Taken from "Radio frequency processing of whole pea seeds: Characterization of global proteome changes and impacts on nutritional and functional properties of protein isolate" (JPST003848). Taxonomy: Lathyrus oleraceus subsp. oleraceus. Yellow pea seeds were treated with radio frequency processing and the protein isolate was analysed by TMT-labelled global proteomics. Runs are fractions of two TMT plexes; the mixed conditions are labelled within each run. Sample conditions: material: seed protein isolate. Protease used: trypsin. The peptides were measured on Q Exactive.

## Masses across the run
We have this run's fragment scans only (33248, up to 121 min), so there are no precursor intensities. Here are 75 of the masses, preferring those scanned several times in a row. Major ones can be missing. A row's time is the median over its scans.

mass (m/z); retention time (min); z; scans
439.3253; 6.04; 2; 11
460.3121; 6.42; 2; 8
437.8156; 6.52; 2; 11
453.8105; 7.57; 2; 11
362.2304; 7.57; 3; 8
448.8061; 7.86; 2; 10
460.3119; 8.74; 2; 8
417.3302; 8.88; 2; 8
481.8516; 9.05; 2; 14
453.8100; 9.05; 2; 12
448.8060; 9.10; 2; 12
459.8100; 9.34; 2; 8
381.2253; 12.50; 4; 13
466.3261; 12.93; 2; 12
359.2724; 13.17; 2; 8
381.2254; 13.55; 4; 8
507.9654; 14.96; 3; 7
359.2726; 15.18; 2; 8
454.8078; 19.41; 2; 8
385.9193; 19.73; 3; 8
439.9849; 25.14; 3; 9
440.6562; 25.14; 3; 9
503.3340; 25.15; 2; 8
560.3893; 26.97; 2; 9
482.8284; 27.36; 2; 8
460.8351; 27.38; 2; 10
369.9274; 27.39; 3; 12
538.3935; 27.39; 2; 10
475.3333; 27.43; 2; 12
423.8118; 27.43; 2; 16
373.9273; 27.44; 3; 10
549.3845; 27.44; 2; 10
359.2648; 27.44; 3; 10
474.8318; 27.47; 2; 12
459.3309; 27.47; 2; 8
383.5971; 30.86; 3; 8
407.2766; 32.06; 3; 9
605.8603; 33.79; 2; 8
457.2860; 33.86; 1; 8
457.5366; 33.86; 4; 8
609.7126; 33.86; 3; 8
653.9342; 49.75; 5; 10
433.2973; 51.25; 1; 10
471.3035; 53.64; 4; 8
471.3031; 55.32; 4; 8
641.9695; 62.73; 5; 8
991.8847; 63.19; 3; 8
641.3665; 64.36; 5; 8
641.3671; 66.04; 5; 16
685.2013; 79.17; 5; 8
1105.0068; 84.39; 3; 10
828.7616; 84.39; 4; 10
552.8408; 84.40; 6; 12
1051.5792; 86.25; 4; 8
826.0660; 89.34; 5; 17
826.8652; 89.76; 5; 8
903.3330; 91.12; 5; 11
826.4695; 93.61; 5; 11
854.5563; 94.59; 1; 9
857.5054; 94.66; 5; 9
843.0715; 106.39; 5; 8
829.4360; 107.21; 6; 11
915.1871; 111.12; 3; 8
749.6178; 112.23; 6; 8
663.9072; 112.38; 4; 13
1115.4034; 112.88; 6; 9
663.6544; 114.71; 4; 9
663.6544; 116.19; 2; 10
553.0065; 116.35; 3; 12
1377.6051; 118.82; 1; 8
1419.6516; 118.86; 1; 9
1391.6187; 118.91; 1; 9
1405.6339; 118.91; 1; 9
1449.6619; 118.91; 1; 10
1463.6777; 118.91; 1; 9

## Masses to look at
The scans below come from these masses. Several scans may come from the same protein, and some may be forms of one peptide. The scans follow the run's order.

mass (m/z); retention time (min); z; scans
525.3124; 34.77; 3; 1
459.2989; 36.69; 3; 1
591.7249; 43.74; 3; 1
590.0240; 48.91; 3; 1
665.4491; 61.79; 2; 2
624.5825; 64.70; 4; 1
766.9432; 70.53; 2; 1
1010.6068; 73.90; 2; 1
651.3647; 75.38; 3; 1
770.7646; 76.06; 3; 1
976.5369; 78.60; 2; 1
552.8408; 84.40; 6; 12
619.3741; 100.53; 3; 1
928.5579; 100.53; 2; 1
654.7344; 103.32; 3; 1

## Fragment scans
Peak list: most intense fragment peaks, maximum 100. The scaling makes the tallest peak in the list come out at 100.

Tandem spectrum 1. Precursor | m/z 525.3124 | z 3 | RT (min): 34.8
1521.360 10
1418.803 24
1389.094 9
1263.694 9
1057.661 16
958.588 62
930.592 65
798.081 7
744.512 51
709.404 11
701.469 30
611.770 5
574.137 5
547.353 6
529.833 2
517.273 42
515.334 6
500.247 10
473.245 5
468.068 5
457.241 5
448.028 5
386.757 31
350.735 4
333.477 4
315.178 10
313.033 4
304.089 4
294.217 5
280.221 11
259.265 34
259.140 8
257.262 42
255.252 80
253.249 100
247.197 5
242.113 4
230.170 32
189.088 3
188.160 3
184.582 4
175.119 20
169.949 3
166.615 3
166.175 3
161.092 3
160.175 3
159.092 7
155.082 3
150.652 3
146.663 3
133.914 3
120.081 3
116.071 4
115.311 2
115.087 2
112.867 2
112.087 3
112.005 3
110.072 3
Likeliest peptide: (+229.16)-K(+229.16)NAWVPGSTR
ID confidence: 75%
Close rivals: -
Source protein: Lysine--tRNA ligase (KIW84_014071, A0A9D5GYN3), if the peptide is right
Fragment matches: immonium R-NH3 (112.087), immonium W (159.092), y1 (175.119), tag ion (230.170), internal PGS (242.113), y5++ (259.140), b1++ (294.217), b3++ (386.757), y5-NH3 (500.247), y5 (517.273), b2 (701.469), a3 (744.512), a4 (930.592), b4 (958.588), b5 (1057.661)

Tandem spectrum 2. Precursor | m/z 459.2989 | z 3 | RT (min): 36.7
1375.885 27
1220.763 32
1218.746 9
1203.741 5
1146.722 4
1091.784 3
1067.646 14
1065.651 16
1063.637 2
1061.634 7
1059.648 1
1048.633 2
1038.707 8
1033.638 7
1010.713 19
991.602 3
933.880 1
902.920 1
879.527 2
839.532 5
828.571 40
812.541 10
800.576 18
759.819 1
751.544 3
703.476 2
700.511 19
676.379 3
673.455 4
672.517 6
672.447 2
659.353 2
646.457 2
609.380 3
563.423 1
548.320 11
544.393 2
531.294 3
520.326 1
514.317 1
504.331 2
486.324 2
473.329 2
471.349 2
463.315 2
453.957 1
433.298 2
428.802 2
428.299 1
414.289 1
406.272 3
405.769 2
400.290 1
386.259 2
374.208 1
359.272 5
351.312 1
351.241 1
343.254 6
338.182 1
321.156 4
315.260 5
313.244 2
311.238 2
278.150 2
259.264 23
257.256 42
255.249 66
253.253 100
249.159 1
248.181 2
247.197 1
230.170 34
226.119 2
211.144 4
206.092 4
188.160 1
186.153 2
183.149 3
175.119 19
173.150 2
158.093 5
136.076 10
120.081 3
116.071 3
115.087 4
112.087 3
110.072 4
Likeliest peptide: (+229.16)-LK(+229.16)QPLYR
ID confidence: 99%
Close rivals: -
Source protein: ATP citrate synthase (KIW84_014433, A0A9D5BMQ5)
Fragment matches: immonium R-NH3 (112.087), immonium Y (136.076), y1-NH3 (158.093), y1 (175.119), tag ion (230.170), a1 (315.260), y2-NH3 (321.156), y2 (338.182), b1 (343.254), internal PLY (374.208), b3-NH3++ (406.272), b4++ (463.315), y4-NH3 (531.294), y4 (548.320), y5-NH3 (659.353), a2 (672.517), y5 (676.379), b2 (700.511), a3 (800.576), b3 (828.571), a5 (1010.713), y6 (1033.638), b5 (1038.707), parent (1375.885)

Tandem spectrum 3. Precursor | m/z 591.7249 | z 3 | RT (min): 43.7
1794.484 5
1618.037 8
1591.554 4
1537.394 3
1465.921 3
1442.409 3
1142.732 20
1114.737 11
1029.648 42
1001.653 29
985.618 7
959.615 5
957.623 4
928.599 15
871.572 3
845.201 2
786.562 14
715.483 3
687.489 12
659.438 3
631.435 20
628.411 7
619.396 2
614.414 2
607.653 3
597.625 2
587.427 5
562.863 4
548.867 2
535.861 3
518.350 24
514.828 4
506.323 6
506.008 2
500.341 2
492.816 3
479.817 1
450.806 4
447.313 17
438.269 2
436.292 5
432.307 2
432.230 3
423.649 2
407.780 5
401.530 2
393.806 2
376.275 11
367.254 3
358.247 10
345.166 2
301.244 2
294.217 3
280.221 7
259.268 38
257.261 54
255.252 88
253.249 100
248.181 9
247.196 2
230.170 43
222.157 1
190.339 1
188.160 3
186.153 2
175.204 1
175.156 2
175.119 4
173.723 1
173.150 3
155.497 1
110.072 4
Likeliest peptide: (+229.16)-K(+229.16)QVGGTILAAK(+229.16)
ID confidence: 99%
Close rivals: -
Source protein: histone deacetylase (KIW84_060565, A0A9D4W001)
Fragment matches: tag ion (230.170), b1++ (294.217), b2++ (358.247), y1 (376.275), b3++ (407.780), b4++ (436.292), y2 (447.313), y3-H2O (500.341), b6-H2O++ (506.323), y3 (518.350), b7-H2O++ (562.863), b1 (587.427), y4-NH3 (614.414), b8++ (628.411), y4 (631.435), a2 (687.489), b2 (715.483), a3 (786.562), b4 (871.572), b5 (928.599), y8 (959.615), a6 (1001.653), b6 (1029.648), a7 (1114.737), b7 (1142.732)

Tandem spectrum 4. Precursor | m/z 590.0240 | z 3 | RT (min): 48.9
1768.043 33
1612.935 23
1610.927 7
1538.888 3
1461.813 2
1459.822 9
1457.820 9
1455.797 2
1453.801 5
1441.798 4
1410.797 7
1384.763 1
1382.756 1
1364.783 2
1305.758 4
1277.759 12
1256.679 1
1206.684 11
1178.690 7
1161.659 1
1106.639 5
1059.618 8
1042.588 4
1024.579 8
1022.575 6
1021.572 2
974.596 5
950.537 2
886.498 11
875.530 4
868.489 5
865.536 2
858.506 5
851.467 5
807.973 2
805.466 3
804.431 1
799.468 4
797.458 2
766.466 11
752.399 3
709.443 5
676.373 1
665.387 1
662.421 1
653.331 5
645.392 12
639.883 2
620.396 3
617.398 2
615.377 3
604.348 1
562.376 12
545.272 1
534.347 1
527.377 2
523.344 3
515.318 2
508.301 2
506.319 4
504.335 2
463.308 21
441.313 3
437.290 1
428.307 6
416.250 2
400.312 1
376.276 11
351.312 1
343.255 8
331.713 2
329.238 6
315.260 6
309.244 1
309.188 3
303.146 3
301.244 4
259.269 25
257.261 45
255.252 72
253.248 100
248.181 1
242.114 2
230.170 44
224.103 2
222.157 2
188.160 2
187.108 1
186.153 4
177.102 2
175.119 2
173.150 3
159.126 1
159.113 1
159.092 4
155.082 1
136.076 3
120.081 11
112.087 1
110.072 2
Likeliest peptide: (+229.16)-LYRPGSVGFVSK(+229.16)
ID confidence: 99%
Close rivals: -
Source protein: ATP citrate synthase (KIW84_014433, A0A9D5BMQ5)
Fragment matches: immonium R-NH3 (112.087), immonium F (120.081), immonium Y (136.076), internal PGS-H2O (224.103), tag ion (230.170), internal PGS (242.114), a1 (315.260), b3++ (331.713), b1 (343.255), y1 (376.276), y2 (463.308), b2 (506.319), internal PGSVGF (545.272), y3 (562.376), b3-NH3 (645.392), b3 (662.421), y4 (709.443), y5 (766.466), b5-NH3 (799.468), y6 (865.536), b6-NH3 (886.498), b8-NH3 (1042.588), b8 (1059.618), y9 (1106.639), a9 (1178.690), b9 (1206.684), a10 (1277.759), b10 (1305.758), parent (1768.043)

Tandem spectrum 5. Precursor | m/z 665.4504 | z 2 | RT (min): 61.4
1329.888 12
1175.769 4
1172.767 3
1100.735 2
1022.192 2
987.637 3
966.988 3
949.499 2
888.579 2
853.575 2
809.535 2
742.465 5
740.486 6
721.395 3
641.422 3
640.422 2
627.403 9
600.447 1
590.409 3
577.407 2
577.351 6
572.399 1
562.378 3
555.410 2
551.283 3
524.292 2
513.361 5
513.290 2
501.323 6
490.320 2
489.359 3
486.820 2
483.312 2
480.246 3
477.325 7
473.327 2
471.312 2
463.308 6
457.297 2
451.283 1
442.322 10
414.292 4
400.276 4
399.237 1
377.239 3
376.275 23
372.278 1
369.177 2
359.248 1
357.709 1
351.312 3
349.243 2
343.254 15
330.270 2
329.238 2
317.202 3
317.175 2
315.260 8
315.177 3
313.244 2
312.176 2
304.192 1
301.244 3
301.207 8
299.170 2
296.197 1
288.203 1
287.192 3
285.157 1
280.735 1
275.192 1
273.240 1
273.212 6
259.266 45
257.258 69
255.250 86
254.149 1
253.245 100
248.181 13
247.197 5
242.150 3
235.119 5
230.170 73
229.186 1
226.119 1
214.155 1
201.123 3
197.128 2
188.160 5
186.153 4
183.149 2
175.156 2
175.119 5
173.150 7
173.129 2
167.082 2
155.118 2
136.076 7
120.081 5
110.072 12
Likeliest peptide: (+229.16)-LVANLITK(+229.16)
ID confidence: 90%
Close rivals: -
Source protein: ribose-phosphate diphosphokinase (KIW84_042391, A0A9D5AQI1)
Fragment matches: tag ion (230.170), a1 (315.260), b1 (343.254), y1-NH3 (359.248), y1 (376.275), b2 (442.322), y2 (477.325), b3 (513.361), y3-H2O (572.399), y3 (590.409), b4 (627.403), b5 (740.486), b6 (853.575), y6 (888.579), y7 (987.637), parent (1329.888)

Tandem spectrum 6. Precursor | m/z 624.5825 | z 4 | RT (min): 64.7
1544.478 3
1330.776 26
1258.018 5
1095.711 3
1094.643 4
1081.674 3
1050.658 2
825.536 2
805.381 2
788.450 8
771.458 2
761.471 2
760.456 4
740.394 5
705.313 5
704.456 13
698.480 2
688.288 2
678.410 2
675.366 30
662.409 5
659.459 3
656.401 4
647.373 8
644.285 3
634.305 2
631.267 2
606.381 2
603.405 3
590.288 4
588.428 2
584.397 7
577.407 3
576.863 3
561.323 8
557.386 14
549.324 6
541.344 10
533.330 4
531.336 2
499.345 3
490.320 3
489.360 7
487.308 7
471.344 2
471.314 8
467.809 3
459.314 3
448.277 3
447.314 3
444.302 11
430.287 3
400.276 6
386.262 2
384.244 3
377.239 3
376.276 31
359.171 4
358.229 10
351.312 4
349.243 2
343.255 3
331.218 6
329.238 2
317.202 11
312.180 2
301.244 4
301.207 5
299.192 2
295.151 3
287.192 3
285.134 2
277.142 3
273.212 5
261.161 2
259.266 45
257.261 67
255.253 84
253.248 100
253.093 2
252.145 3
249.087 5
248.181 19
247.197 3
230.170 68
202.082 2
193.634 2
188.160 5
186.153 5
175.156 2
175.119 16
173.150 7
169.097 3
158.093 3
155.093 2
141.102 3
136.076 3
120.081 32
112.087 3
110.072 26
Likeliest peptide: [+229.1629]-QLLLQHRPDC[+45.9877]IVVDMFHR
ID confidence: 90%
Close rivals: -
Source protein: Glycosyltransferase (A0A1U9W136)
Fragment matches: immonium H (110.072), immonium R-NH3 (112.087), immonium F (120.081), y1-NH3 (158.093), y1 (175.119), tag ion (230.170), y2-NH3 (295.151), y2 (312.180), b1 (358.229), b2 (471.314), b3 (584.397), y4 (590.288), y5-NH3 (688.288), y5 (705.313), b10++ (740.394), b5 (825.536), b9 (1330.776)

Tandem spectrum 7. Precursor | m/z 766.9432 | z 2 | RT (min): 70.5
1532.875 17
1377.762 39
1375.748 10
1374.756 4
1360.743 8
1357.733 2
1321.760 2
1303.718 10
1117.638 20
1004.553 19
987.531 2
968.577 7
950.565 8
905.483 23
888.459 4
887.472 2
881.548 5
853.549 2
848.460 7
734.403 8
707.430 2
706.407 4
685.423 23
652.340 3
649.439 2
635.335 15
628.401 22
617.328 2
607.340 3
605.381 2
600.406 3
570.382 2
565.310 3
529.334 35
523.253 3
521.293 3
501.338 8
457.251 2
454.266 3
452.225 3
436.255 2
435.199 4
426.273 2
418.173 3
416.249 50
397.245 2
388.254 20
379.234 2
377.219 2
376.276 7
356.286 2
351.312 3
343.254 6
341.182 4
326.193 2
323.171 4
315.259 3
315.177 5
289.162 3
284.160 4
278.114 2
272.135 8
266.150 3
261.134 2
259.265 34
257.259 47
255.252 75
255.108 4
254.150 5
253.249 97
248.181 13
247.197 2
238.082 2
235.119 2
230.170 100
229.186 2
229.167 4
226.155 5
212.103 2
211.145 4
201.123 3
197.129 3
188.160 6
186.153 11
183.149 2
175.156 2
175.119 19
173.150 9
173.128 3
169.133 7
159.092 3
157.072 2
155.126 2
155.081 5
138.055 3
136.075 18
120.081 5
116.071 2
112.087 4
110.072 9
Likeliest peptide: (+229.16)-WLVGPVSLYNR
ID confidence: 99%
Close rivals: -
Source protein: Glycosyltransferase (A0A1U9W136)
Fragment matches: immonium R-NH3 (112.087), immonium Y (136.075), immonium W (159.092), y1 (175.119), tag ion (230.170), internal VGP (254.150), internal PVS-H2O (266.150), y2-NH3 (272.135), internal PVS (284.160), y2 (289.162), internal GPVS (341.182), a1 (388.254), internal PVSL (397.245), b1 (416.249), y3-NH3 (435.199), y3 (452.225), a2 (501.338), b2 (529.334), y4 (565.310), a3 (600.406), b3 (628.401), y5 (652.340), b4 (685.423), y7 (848.460), a6 (853.549), b6 (881.548), y8-H2O (887.472), y8-NH3 (888.459), y8 (905.483), b7-H2O (950.565), b7 (968.577), y9-NH3 (987.531), y9 (1004.553), y10 (1117.638), parent (1532.875)

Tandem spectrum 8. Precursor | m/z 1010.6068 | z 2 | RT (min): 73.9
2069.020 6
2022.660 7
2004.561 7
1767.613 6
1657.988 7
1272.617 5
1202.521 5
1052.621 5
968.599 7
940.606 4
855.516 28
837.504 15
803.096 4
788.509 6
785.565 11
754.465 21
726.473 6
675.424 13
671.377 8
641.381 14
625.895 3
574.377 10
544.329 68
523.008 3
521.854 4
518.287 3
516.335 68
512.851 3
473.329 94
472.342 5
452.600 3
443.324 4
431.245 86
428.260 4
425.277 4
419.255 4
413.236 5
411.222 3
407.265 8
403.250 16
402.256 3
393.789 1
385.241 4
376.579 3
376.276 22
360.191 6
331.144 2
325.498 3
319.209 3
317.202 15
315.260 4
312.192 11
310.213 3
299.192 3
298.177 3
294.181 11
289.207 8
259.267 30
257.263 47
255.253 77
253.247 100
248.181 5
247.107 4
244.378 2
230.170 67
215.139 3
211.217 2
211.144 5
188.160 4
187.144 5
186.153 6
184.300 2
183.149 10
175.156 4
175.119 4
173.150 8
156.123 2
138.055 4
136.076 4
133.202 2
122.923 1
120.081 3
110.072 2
Likeliest peptide: (+229.16)-SNLPITIYTLTTPK(+229.16)
ID confidence: 99%
Close rivals: -
Source protein: Glycosyltransferase (A0A1U9W136)
Fragment matches: immonium Y (136.076), internal LP-CO (183.149), internal IT-CO (187.144), internal LP (211.144), internal IT (215.139), tag ion (230.170), a1 (289.207), internal PIT-H2O (294.181), internal PIT (312.192), b1 (317.202), y1 (376.276), a2 (403.250), b2-H2O (413.236), internal LPIT (425.277), b2 (431.245), y2 (473.329), a3 (516.335), b3 (544.329), y3 (574.377), b4 (641.381), y4 (675.424), a5 (726.473), b5 (754.465), y5 (788.509), b6-H2O (837.504), b6 (855.516), a7 (940.606), b7 (968.599), y7 (1052.621)

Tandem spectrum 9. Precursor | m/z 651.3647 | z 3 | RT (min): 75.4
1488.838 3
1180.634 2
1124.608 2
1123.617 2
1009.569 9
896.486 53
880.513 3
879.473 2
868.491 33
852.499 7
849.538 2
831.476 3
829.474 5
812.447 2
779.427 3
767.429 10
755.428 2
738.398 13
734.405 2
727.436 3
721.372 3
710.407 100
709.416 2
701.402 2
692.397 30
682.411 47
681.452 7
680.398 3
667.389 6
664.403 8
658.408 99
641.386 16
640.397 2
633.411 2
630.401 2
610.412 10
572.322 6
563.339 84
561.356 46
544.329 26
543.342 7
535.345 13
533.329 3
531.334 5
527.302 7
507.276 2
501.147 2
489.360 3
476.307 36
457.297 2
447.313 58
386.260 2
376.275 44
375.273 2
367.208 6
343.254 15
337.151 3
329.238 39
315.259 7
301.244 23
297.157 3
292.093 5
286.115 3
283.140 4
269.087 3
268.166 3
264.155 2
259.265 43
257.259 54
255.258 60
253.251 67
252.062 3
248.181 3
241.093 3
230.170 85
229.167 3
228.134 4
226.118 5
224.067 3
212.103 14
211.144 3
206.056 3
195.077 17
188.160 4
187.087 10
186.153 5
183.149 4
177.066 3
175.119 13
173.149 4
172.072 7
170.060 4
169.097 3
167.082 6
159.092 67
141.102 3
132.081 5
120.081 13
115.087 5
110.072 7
Likeliest peptide: (+229.16)-VFSFWLNGNPNAK(+229.16)
ID confidence: 99%
Close rivals: -
Source protein: Aspartic proteinase (KIW84_030721, A0A9D4XQI1)
Fragment matches: immonium F (120.081), immonium W (159.092), internal NG (172.072), internal NP (212.103), internal LN (228.134), tag ion (230.170), internal PNA (283.140), internal NGN (286.115), a1 (301.244), b1 (329.238), y1 (376.275), y2 (447.313), b2 (476.307), a3 (535.345), y3-H2O (543.342), y3-NH3 (544.329), y3 (561.356), b3 (563.339), y4-H2O (640.397), y4-NH3 (641.386), y4 (658.408), a4 (682.411), b4-H2O (692.397), b4 (710.407), y5-NH3 (755.428), y6-NH3 (812.447), y6 (829.474), a5 (868.491), b5 (896.486), b6 (1009.569), b7 (1123.617), b8 (1180.634)

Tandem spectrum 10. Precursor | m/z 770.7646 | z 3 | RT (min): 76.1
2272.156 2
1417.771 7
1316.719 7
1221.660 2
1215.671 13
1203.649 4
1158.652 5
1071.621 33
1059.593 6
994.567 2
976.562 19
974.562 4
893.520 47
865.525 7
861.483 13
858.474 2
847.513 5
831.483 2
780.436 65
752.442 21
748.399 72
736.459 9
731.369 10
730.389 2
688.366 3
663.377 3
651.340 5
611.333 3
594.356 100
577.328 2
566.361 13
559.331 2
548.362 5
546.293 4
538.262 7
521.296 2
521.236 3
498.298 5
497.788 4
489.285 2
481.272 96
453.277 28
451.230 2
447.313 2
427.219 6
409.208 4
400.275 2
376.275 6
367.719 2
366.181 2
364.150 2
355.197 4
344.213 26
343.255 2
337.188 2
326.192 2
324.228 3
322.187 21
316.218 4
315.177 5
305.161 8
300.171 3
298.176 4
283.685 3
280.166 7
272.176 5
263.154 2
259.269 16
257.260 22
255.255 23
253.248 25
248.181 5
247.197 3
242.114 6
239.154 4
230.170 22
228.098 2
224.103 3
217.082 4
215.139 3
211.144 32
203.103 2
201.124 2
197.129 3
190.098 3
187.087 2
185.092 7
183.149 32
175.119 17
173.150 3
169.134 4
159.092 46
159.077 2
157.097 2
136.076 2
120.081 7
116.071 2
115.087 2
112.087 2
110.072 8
Likeliest peptide: (+229.16)-NHLWLTTGSPLIPLSEFR
ID confidence: 99%
Close rivals: -
Source protein: UspA domain-containing protein (KIW84_075698, A0A9D4VW12)
Fragment matches: immonium H (110.072), immonium R-NH3 (112.087), immonium F (120.081), internal SP-CO (157.097), internal TG (159.077), immonium W (159.092), y1 (175.119), internal PL-CO (183.149), internal SP (185.092), internal LT-H2O (197.129), internal LS (201.124), internal TT (203.103), internal PL (211.144), internal LT (215.139), internal SE (217.082), internal GSP-H2O (224.103), tag ion (230.170), internal GSP (242.114), internal LW-CO (272.176), internal SPL-H2O (280.166), internal SPL (298.176), internal LW (300.171), y2-NH3 (305.161), a1 (316.218), y2 (322.187), internal PLI (324.228), b1 (344.213), internal GSPL (355.197), internal SEF (364.150), internal PLSE (427.219), y3 (451.230), a2 (453.277), b2 (481.272), b6++ (497.788), y4-NH3 (521.236), y4 (538.262), a3 (566.361), b3-NH3 (577.328), b3 (594.356), b9-H2O++ (611.333), y5 (651.340), y6-H2O (730.389), y6-NH3 (731.369), y6 (748.399), a4 (752.442), b4 (780.436), y7 (861.483), a5 (865.525), b5 (893.520), y8 (974.562), b6-H2O (976.562), b6 (994.567), b17-H2O++ (1059.593), y9 (1071.621), y10 (1158.652), y11 (1215.671), b9-H2O (1221.660), y12 (1316.719), y13 (1417.771)

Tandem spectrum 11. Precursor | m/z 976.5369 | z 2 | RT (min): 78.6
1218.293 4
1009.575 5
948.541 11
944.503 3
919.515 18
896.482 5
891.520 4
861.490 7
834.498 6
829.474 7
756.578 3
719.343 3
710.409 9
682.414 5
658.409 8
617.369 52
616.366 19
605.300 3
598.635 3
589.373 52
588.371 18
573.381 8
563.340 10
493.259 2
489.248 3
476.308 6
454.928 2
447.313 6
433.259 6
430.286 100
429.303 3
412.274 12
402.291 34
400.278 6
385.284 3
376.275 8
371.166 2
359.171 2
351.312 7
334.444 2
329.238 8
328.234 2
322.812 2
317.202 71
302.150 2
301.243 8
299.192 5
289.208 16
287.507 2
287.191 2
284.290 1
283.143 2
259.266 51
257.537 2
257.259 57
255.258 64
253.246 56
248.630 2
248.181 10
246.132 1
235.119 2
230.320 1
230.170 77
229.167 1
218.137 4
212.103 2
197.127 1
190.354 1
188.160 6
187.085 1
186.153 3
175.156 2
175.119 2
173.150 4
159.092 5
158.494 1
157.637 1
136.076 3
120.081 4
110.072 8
The same neutral mass as scan 9, at another charge, but 3 min later. Shared peaks include that scan's b3, b4, b5, b6, y1, y2, y4 and y6.
Likeliest peptide: (+229.16)-VFSFWLNGNPNAK(+229.16)
ID confidence: 90%
Close rivals: -
Source protein: Aspartic proteinase (KIW84_030721, A0A9D4XQI1)
Fragment matches: immonium F (120.081), immonium W (159.092), tag ion (230.170), a1 (301.243), b1 (329.238), y1 (376.275), y2-H2O (429.303), y2-NH3 (430.286), y2 (447.313), b2 (476.308), b3 (563.340), y4 (658.409), a4 (682.414), b4 (710.409), y6 (829.474), b5 (896.482), b6 (1009.575)

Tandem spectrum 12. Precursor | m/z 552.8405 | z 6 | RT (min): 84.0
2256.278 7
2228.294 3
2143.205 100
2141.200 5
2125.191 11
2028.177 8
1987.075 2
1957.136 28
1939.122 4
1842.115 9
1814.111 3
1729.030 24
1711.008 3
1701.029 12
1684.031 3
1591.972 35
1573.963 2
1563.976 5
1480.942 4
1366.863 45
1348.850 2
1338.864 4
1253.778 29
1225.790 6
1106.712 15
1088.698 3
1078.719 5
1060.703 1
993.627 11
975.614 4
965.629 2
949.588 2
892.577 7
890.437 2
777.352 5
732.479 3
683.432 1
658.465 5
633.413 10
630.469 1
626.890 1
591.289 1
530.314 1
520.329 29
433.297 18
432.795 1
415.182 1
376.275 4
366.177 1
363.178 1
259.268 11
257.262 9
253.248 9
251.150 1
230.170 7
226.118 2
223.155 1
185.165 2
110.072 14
Likeliest peptide: unassigned

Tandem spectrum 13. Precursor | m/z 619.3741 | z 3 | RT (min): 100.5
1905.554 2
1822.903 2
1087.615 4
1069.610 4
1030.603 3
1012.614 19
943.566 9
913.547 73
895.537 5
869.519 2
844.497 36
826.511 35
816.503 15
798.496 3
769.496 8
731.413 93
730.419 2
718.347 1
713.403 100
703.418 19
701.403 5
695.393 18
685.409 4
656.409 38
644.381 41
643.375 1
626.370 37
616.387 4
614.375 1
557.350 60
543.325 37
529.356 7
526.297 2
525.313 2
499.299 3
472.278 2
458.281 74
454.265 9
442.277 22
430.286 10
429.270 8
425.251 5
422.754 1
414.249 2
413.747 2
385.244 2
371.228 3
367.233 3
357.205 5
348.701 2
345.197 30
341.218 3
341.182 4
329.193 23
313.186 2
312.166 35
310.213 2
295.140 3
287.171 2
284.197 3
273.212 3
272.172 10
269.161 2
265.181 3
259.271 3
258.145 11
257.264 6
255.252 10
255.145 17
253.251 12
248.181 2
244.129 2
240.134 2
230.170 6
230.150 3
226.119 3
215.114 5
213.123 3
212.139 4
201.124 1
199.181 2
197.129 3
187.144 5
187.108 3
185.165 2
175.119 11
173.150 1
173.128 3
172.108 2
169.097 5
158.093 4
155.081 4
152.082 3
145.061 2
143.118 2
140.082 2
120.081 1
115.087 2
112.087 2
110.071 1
Likeliest peptide: (+229.16)-DLVSSLVSGLLTIGPR
ID confidence: 99%
Close rivals: -
Source protein: ATP citrate synthase (KIW84_014433, A0A9D5BMQ5)
Fragment matches: immonium R-NH3 (112.087), internal SG (145.061), internal GP (155.081), y1-NH3 (158.093), internal VS-H2O (169.097), internal SL-CO (173.128), y1 (175.119), internal VS (187.108), internal SL (201.124), internal VSG-H2O (226.119), tag ion (230.170), internal SGL-H2O (240.134), internal VSG (244.129), y2-NH3 (255.145), internal SGL (258.145), y2 (272.172), internal GLL (284.197), y3-NH3 (312.166), y3 (329.193), b1 (345.197), internal SGLL (371.228), internal GLLT (385.244), y4-NH3 (425.251), a2 (430.286), y4 (442.277), b2 (458.281), y5-H2O (525.313), y5-NH3 (526.297), a3 (529.356), y5 (543.325), b3 (557.350), a4 (616.387), b4-H2O (626.370), b4 (644.381), y6 (656.409), a5 (703.418), b5-H2O (713.403), b5 (731.413), y7 (769.496), a6 (816.503), y8 (826.511), b6 (844.497), y9-H2O (895.537), y9 (913.547), b7 (943.566), y10 (1012.614), b8 (1030.603), b9-H2O (1069.610), b9 (1087.615)

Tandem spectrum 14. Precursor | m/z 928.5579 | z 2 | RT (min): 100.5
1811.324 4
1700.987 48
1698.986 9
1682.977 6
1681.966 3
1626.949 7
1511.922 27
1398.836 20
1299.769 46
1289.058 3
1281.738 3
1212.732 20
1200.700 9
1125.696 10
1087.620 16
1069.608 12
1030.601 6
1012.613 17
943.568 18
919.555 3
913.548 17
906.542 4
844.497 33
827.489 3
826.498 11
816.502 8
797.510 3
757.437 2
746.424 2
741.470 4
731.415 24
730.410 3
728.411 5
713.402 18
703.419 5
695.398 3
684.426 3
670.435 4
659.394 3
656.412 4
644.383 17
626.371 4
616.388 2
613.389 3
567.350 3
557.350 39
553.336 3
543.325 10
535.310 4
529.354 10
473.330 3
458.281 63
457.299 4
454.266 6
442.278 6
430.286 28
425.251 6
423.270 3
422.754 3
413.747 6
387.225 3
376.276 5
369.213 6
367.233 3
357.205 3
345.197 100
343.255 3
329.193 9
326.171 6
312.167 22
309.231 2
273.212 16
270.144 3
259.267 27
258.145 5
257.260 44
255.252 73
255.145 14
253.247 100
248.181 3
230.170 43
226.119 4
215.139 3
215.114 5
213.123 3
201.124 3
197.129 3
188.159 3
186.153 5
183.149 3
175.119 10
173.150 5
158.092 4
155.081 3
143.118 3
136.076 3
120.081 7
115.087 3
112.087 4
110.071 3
Same neutral mass as scan 13, at another charge and at about the same time. Shared peaks include that scan's b9, y1, y3, y4, y5, y6, y9 and y10.
Likeliest peptide: (+229.16)-DLVSSLVSGLLTIGPR
ID confidence: 99%
Close rivals: -
Source protein: ATP citrate synthase (KIW84_014433, A0A9D5BMQ5)
Fragment matches: immonium R-NH3 (112.087), internal GP (155.081), y1-NH3 (158.092), y1 (175.119), internal LT-H2O (197.129), internal SL (201.124), internal LT (215.139), tag ion (230.170), y2-NH3 (255.145), internal SGL (258.145), y3-NH3 (312.167), y3 (329.193), b1 (345.197), internal TIGP (369.213), internal LVSS (387.225), y4-NH3 (425.251), a2 (430.286), y4 (442.278), b2 (458.281), a3 (529.354), y5 (543.325), b3 (557.350), a4 (616.388), b4-H2O (626.371), b4 (644.383), y6 (656.412), a5 (703.419), b5-H2O (713.402), b5 (731.415), a6 (816.502), b6 (844.497), y9 (913.548), parent-H2O++ (919.555), b7 (943.568), y10 (1012.613), b8 (1030.601), b9-H2O (1069.608), b9 (1087.620), y11 (1125.696), b10 (1200.700), y12 (1212.732), y13 (1299.769), y14 (1398.836), y15 (1511.922)

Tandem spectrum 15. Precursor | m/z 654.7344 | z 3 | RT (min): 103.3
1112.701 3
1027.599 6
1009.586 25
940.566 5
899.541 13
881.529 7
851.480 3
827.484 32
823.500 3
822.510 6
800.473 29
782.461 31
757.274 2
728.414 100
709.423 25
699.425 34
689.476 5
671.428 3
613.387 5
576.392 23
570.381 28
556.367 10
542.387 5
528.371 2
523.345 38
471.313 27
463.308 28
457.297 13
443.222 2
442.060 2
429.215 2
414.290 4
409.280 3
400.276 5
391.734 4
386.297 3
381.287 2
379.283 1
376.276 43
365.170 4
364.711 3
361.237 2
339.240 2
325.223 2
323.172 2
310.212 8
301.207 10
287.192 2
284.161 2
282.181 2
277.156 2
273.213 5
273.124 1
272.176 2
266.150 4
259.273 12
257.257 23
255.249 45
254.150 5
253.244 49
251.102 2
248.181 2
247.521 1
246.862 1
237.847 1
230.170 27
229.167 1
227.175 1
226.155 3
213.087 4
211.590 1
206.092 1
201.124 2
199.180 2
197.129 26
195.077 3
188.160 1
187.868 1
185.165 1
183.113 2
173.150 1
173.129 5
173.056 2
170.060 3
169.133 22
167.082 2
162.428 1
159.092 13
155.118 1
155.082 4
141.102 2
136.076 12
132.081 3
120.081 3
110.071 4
Likeliest peptide: (+229.16)-GLGVGDVISLLWFK(+229.16)
ID confidence: 99%
Close rivals: -
Source protein: ATP citrate synthase (KIW84_014433, A0A9D5BMQ5)
Fragment matches: immonium F (120.081), immonium W (159.092), tag ion (230.170), b1 (287.192), y1 (376.276), b2 (400.276), b3 (457.297), y2 (523.345), a4 (528.371), b4 (556.367), b5 (613.387), y3 (709.423), b6 (728.414), y4 (822.510), b7 (827.484), b8 (940.566), b9-H2O (1009.586), b9 (1027.599)

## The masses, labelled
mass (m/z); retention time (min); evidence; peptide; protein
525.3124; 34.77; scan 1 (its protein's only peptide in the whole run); (+229.16)-K(+229.16)NAWVPGSTR (uncertain); Lysine--tRNA ligase (A0A9D5GYN3), if the peptide is right (rests on one peptide)
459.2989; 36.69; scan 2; (+229.16)-LK(+229.16)QPLYR; ATP citrate synthase (A0A9D5BMQ5)
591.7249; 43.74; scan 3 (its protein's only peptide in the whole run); (+229.16)-K(+229.16)QVGGTILAAK(+229.16); histone deacetylase (A0A9D4W001) (rests on one peptide)
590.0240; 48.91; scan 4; (+229.16)-LYRPGSVGFVSK(+229.16); ATP citrate synthase (A0A9D5BMQ5)
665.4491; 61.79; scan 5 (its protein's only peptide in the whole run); (+229.16)-LVANLITK(+229.16); ribose-phosphate diphosphokinase (A0A9D5AQI1) (rests on one peptide)
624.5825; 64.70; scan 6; [+229.1629]-QLLLQHRPDC[+45.9877]IVVDMFHR; Glycosyltransferase (A0A1U9W136)
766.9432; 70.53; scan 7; (+229.16)-WLVGPVSLYNR; Glycosyltransferase (A0A1U9W136)
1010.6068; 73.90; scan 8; (+229.16)-SNLPITIYTLTTPK(+229.16); Glycosyltransferase (A0A1U9W136)
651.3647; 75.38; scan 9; (+229.16)-VFSFWLNGNPNAK(+229.16); Aspartic proteinase (A0A9D4XQI1)
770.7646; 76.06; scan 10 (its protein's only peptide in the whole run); (+229.16)-NHLWLTTGSPLIPLSEFR; UspA domain-containing protein (A0A9D4VW12) (rests on one peptide)
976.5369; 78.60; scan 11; (+229.16)-VFSFWLNGNPNAK(+229.16); Aspartic proteinase (A0A9D4XQI1)
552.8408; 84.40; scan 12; unlabelled; -
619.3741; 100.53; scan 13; (+229.16)-DLVSSLVSGLLTIGPR; ATP citrate synthase (A0A9D5BMQ5)
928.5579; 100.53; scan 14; (+229.16)-DLVSSLVSGLLTIGPR; ATP citrate synthase (A0A9D5BMQ5)
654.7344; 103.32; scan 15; (+229.16)-GLGVGDVISLLWFK(+229.16); ATP citrate synthase (A0A9D5BMQ5)

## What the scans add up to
- Scans 2, 4, 13, 14 and 15: 4 peptides of ATP citrate synthase (KIW84_014433, A0A9D5BMQ5). These scans cover residues 164-175, 379-392, 432-447 and 592-598 of its 608 residues.
- Scans 6, 7 and 8: 3 peptides of Glycosyltransferase (A0A1U9W136). These scans cover residues 60-73, 99-116 and 227-237 of its 480 residues.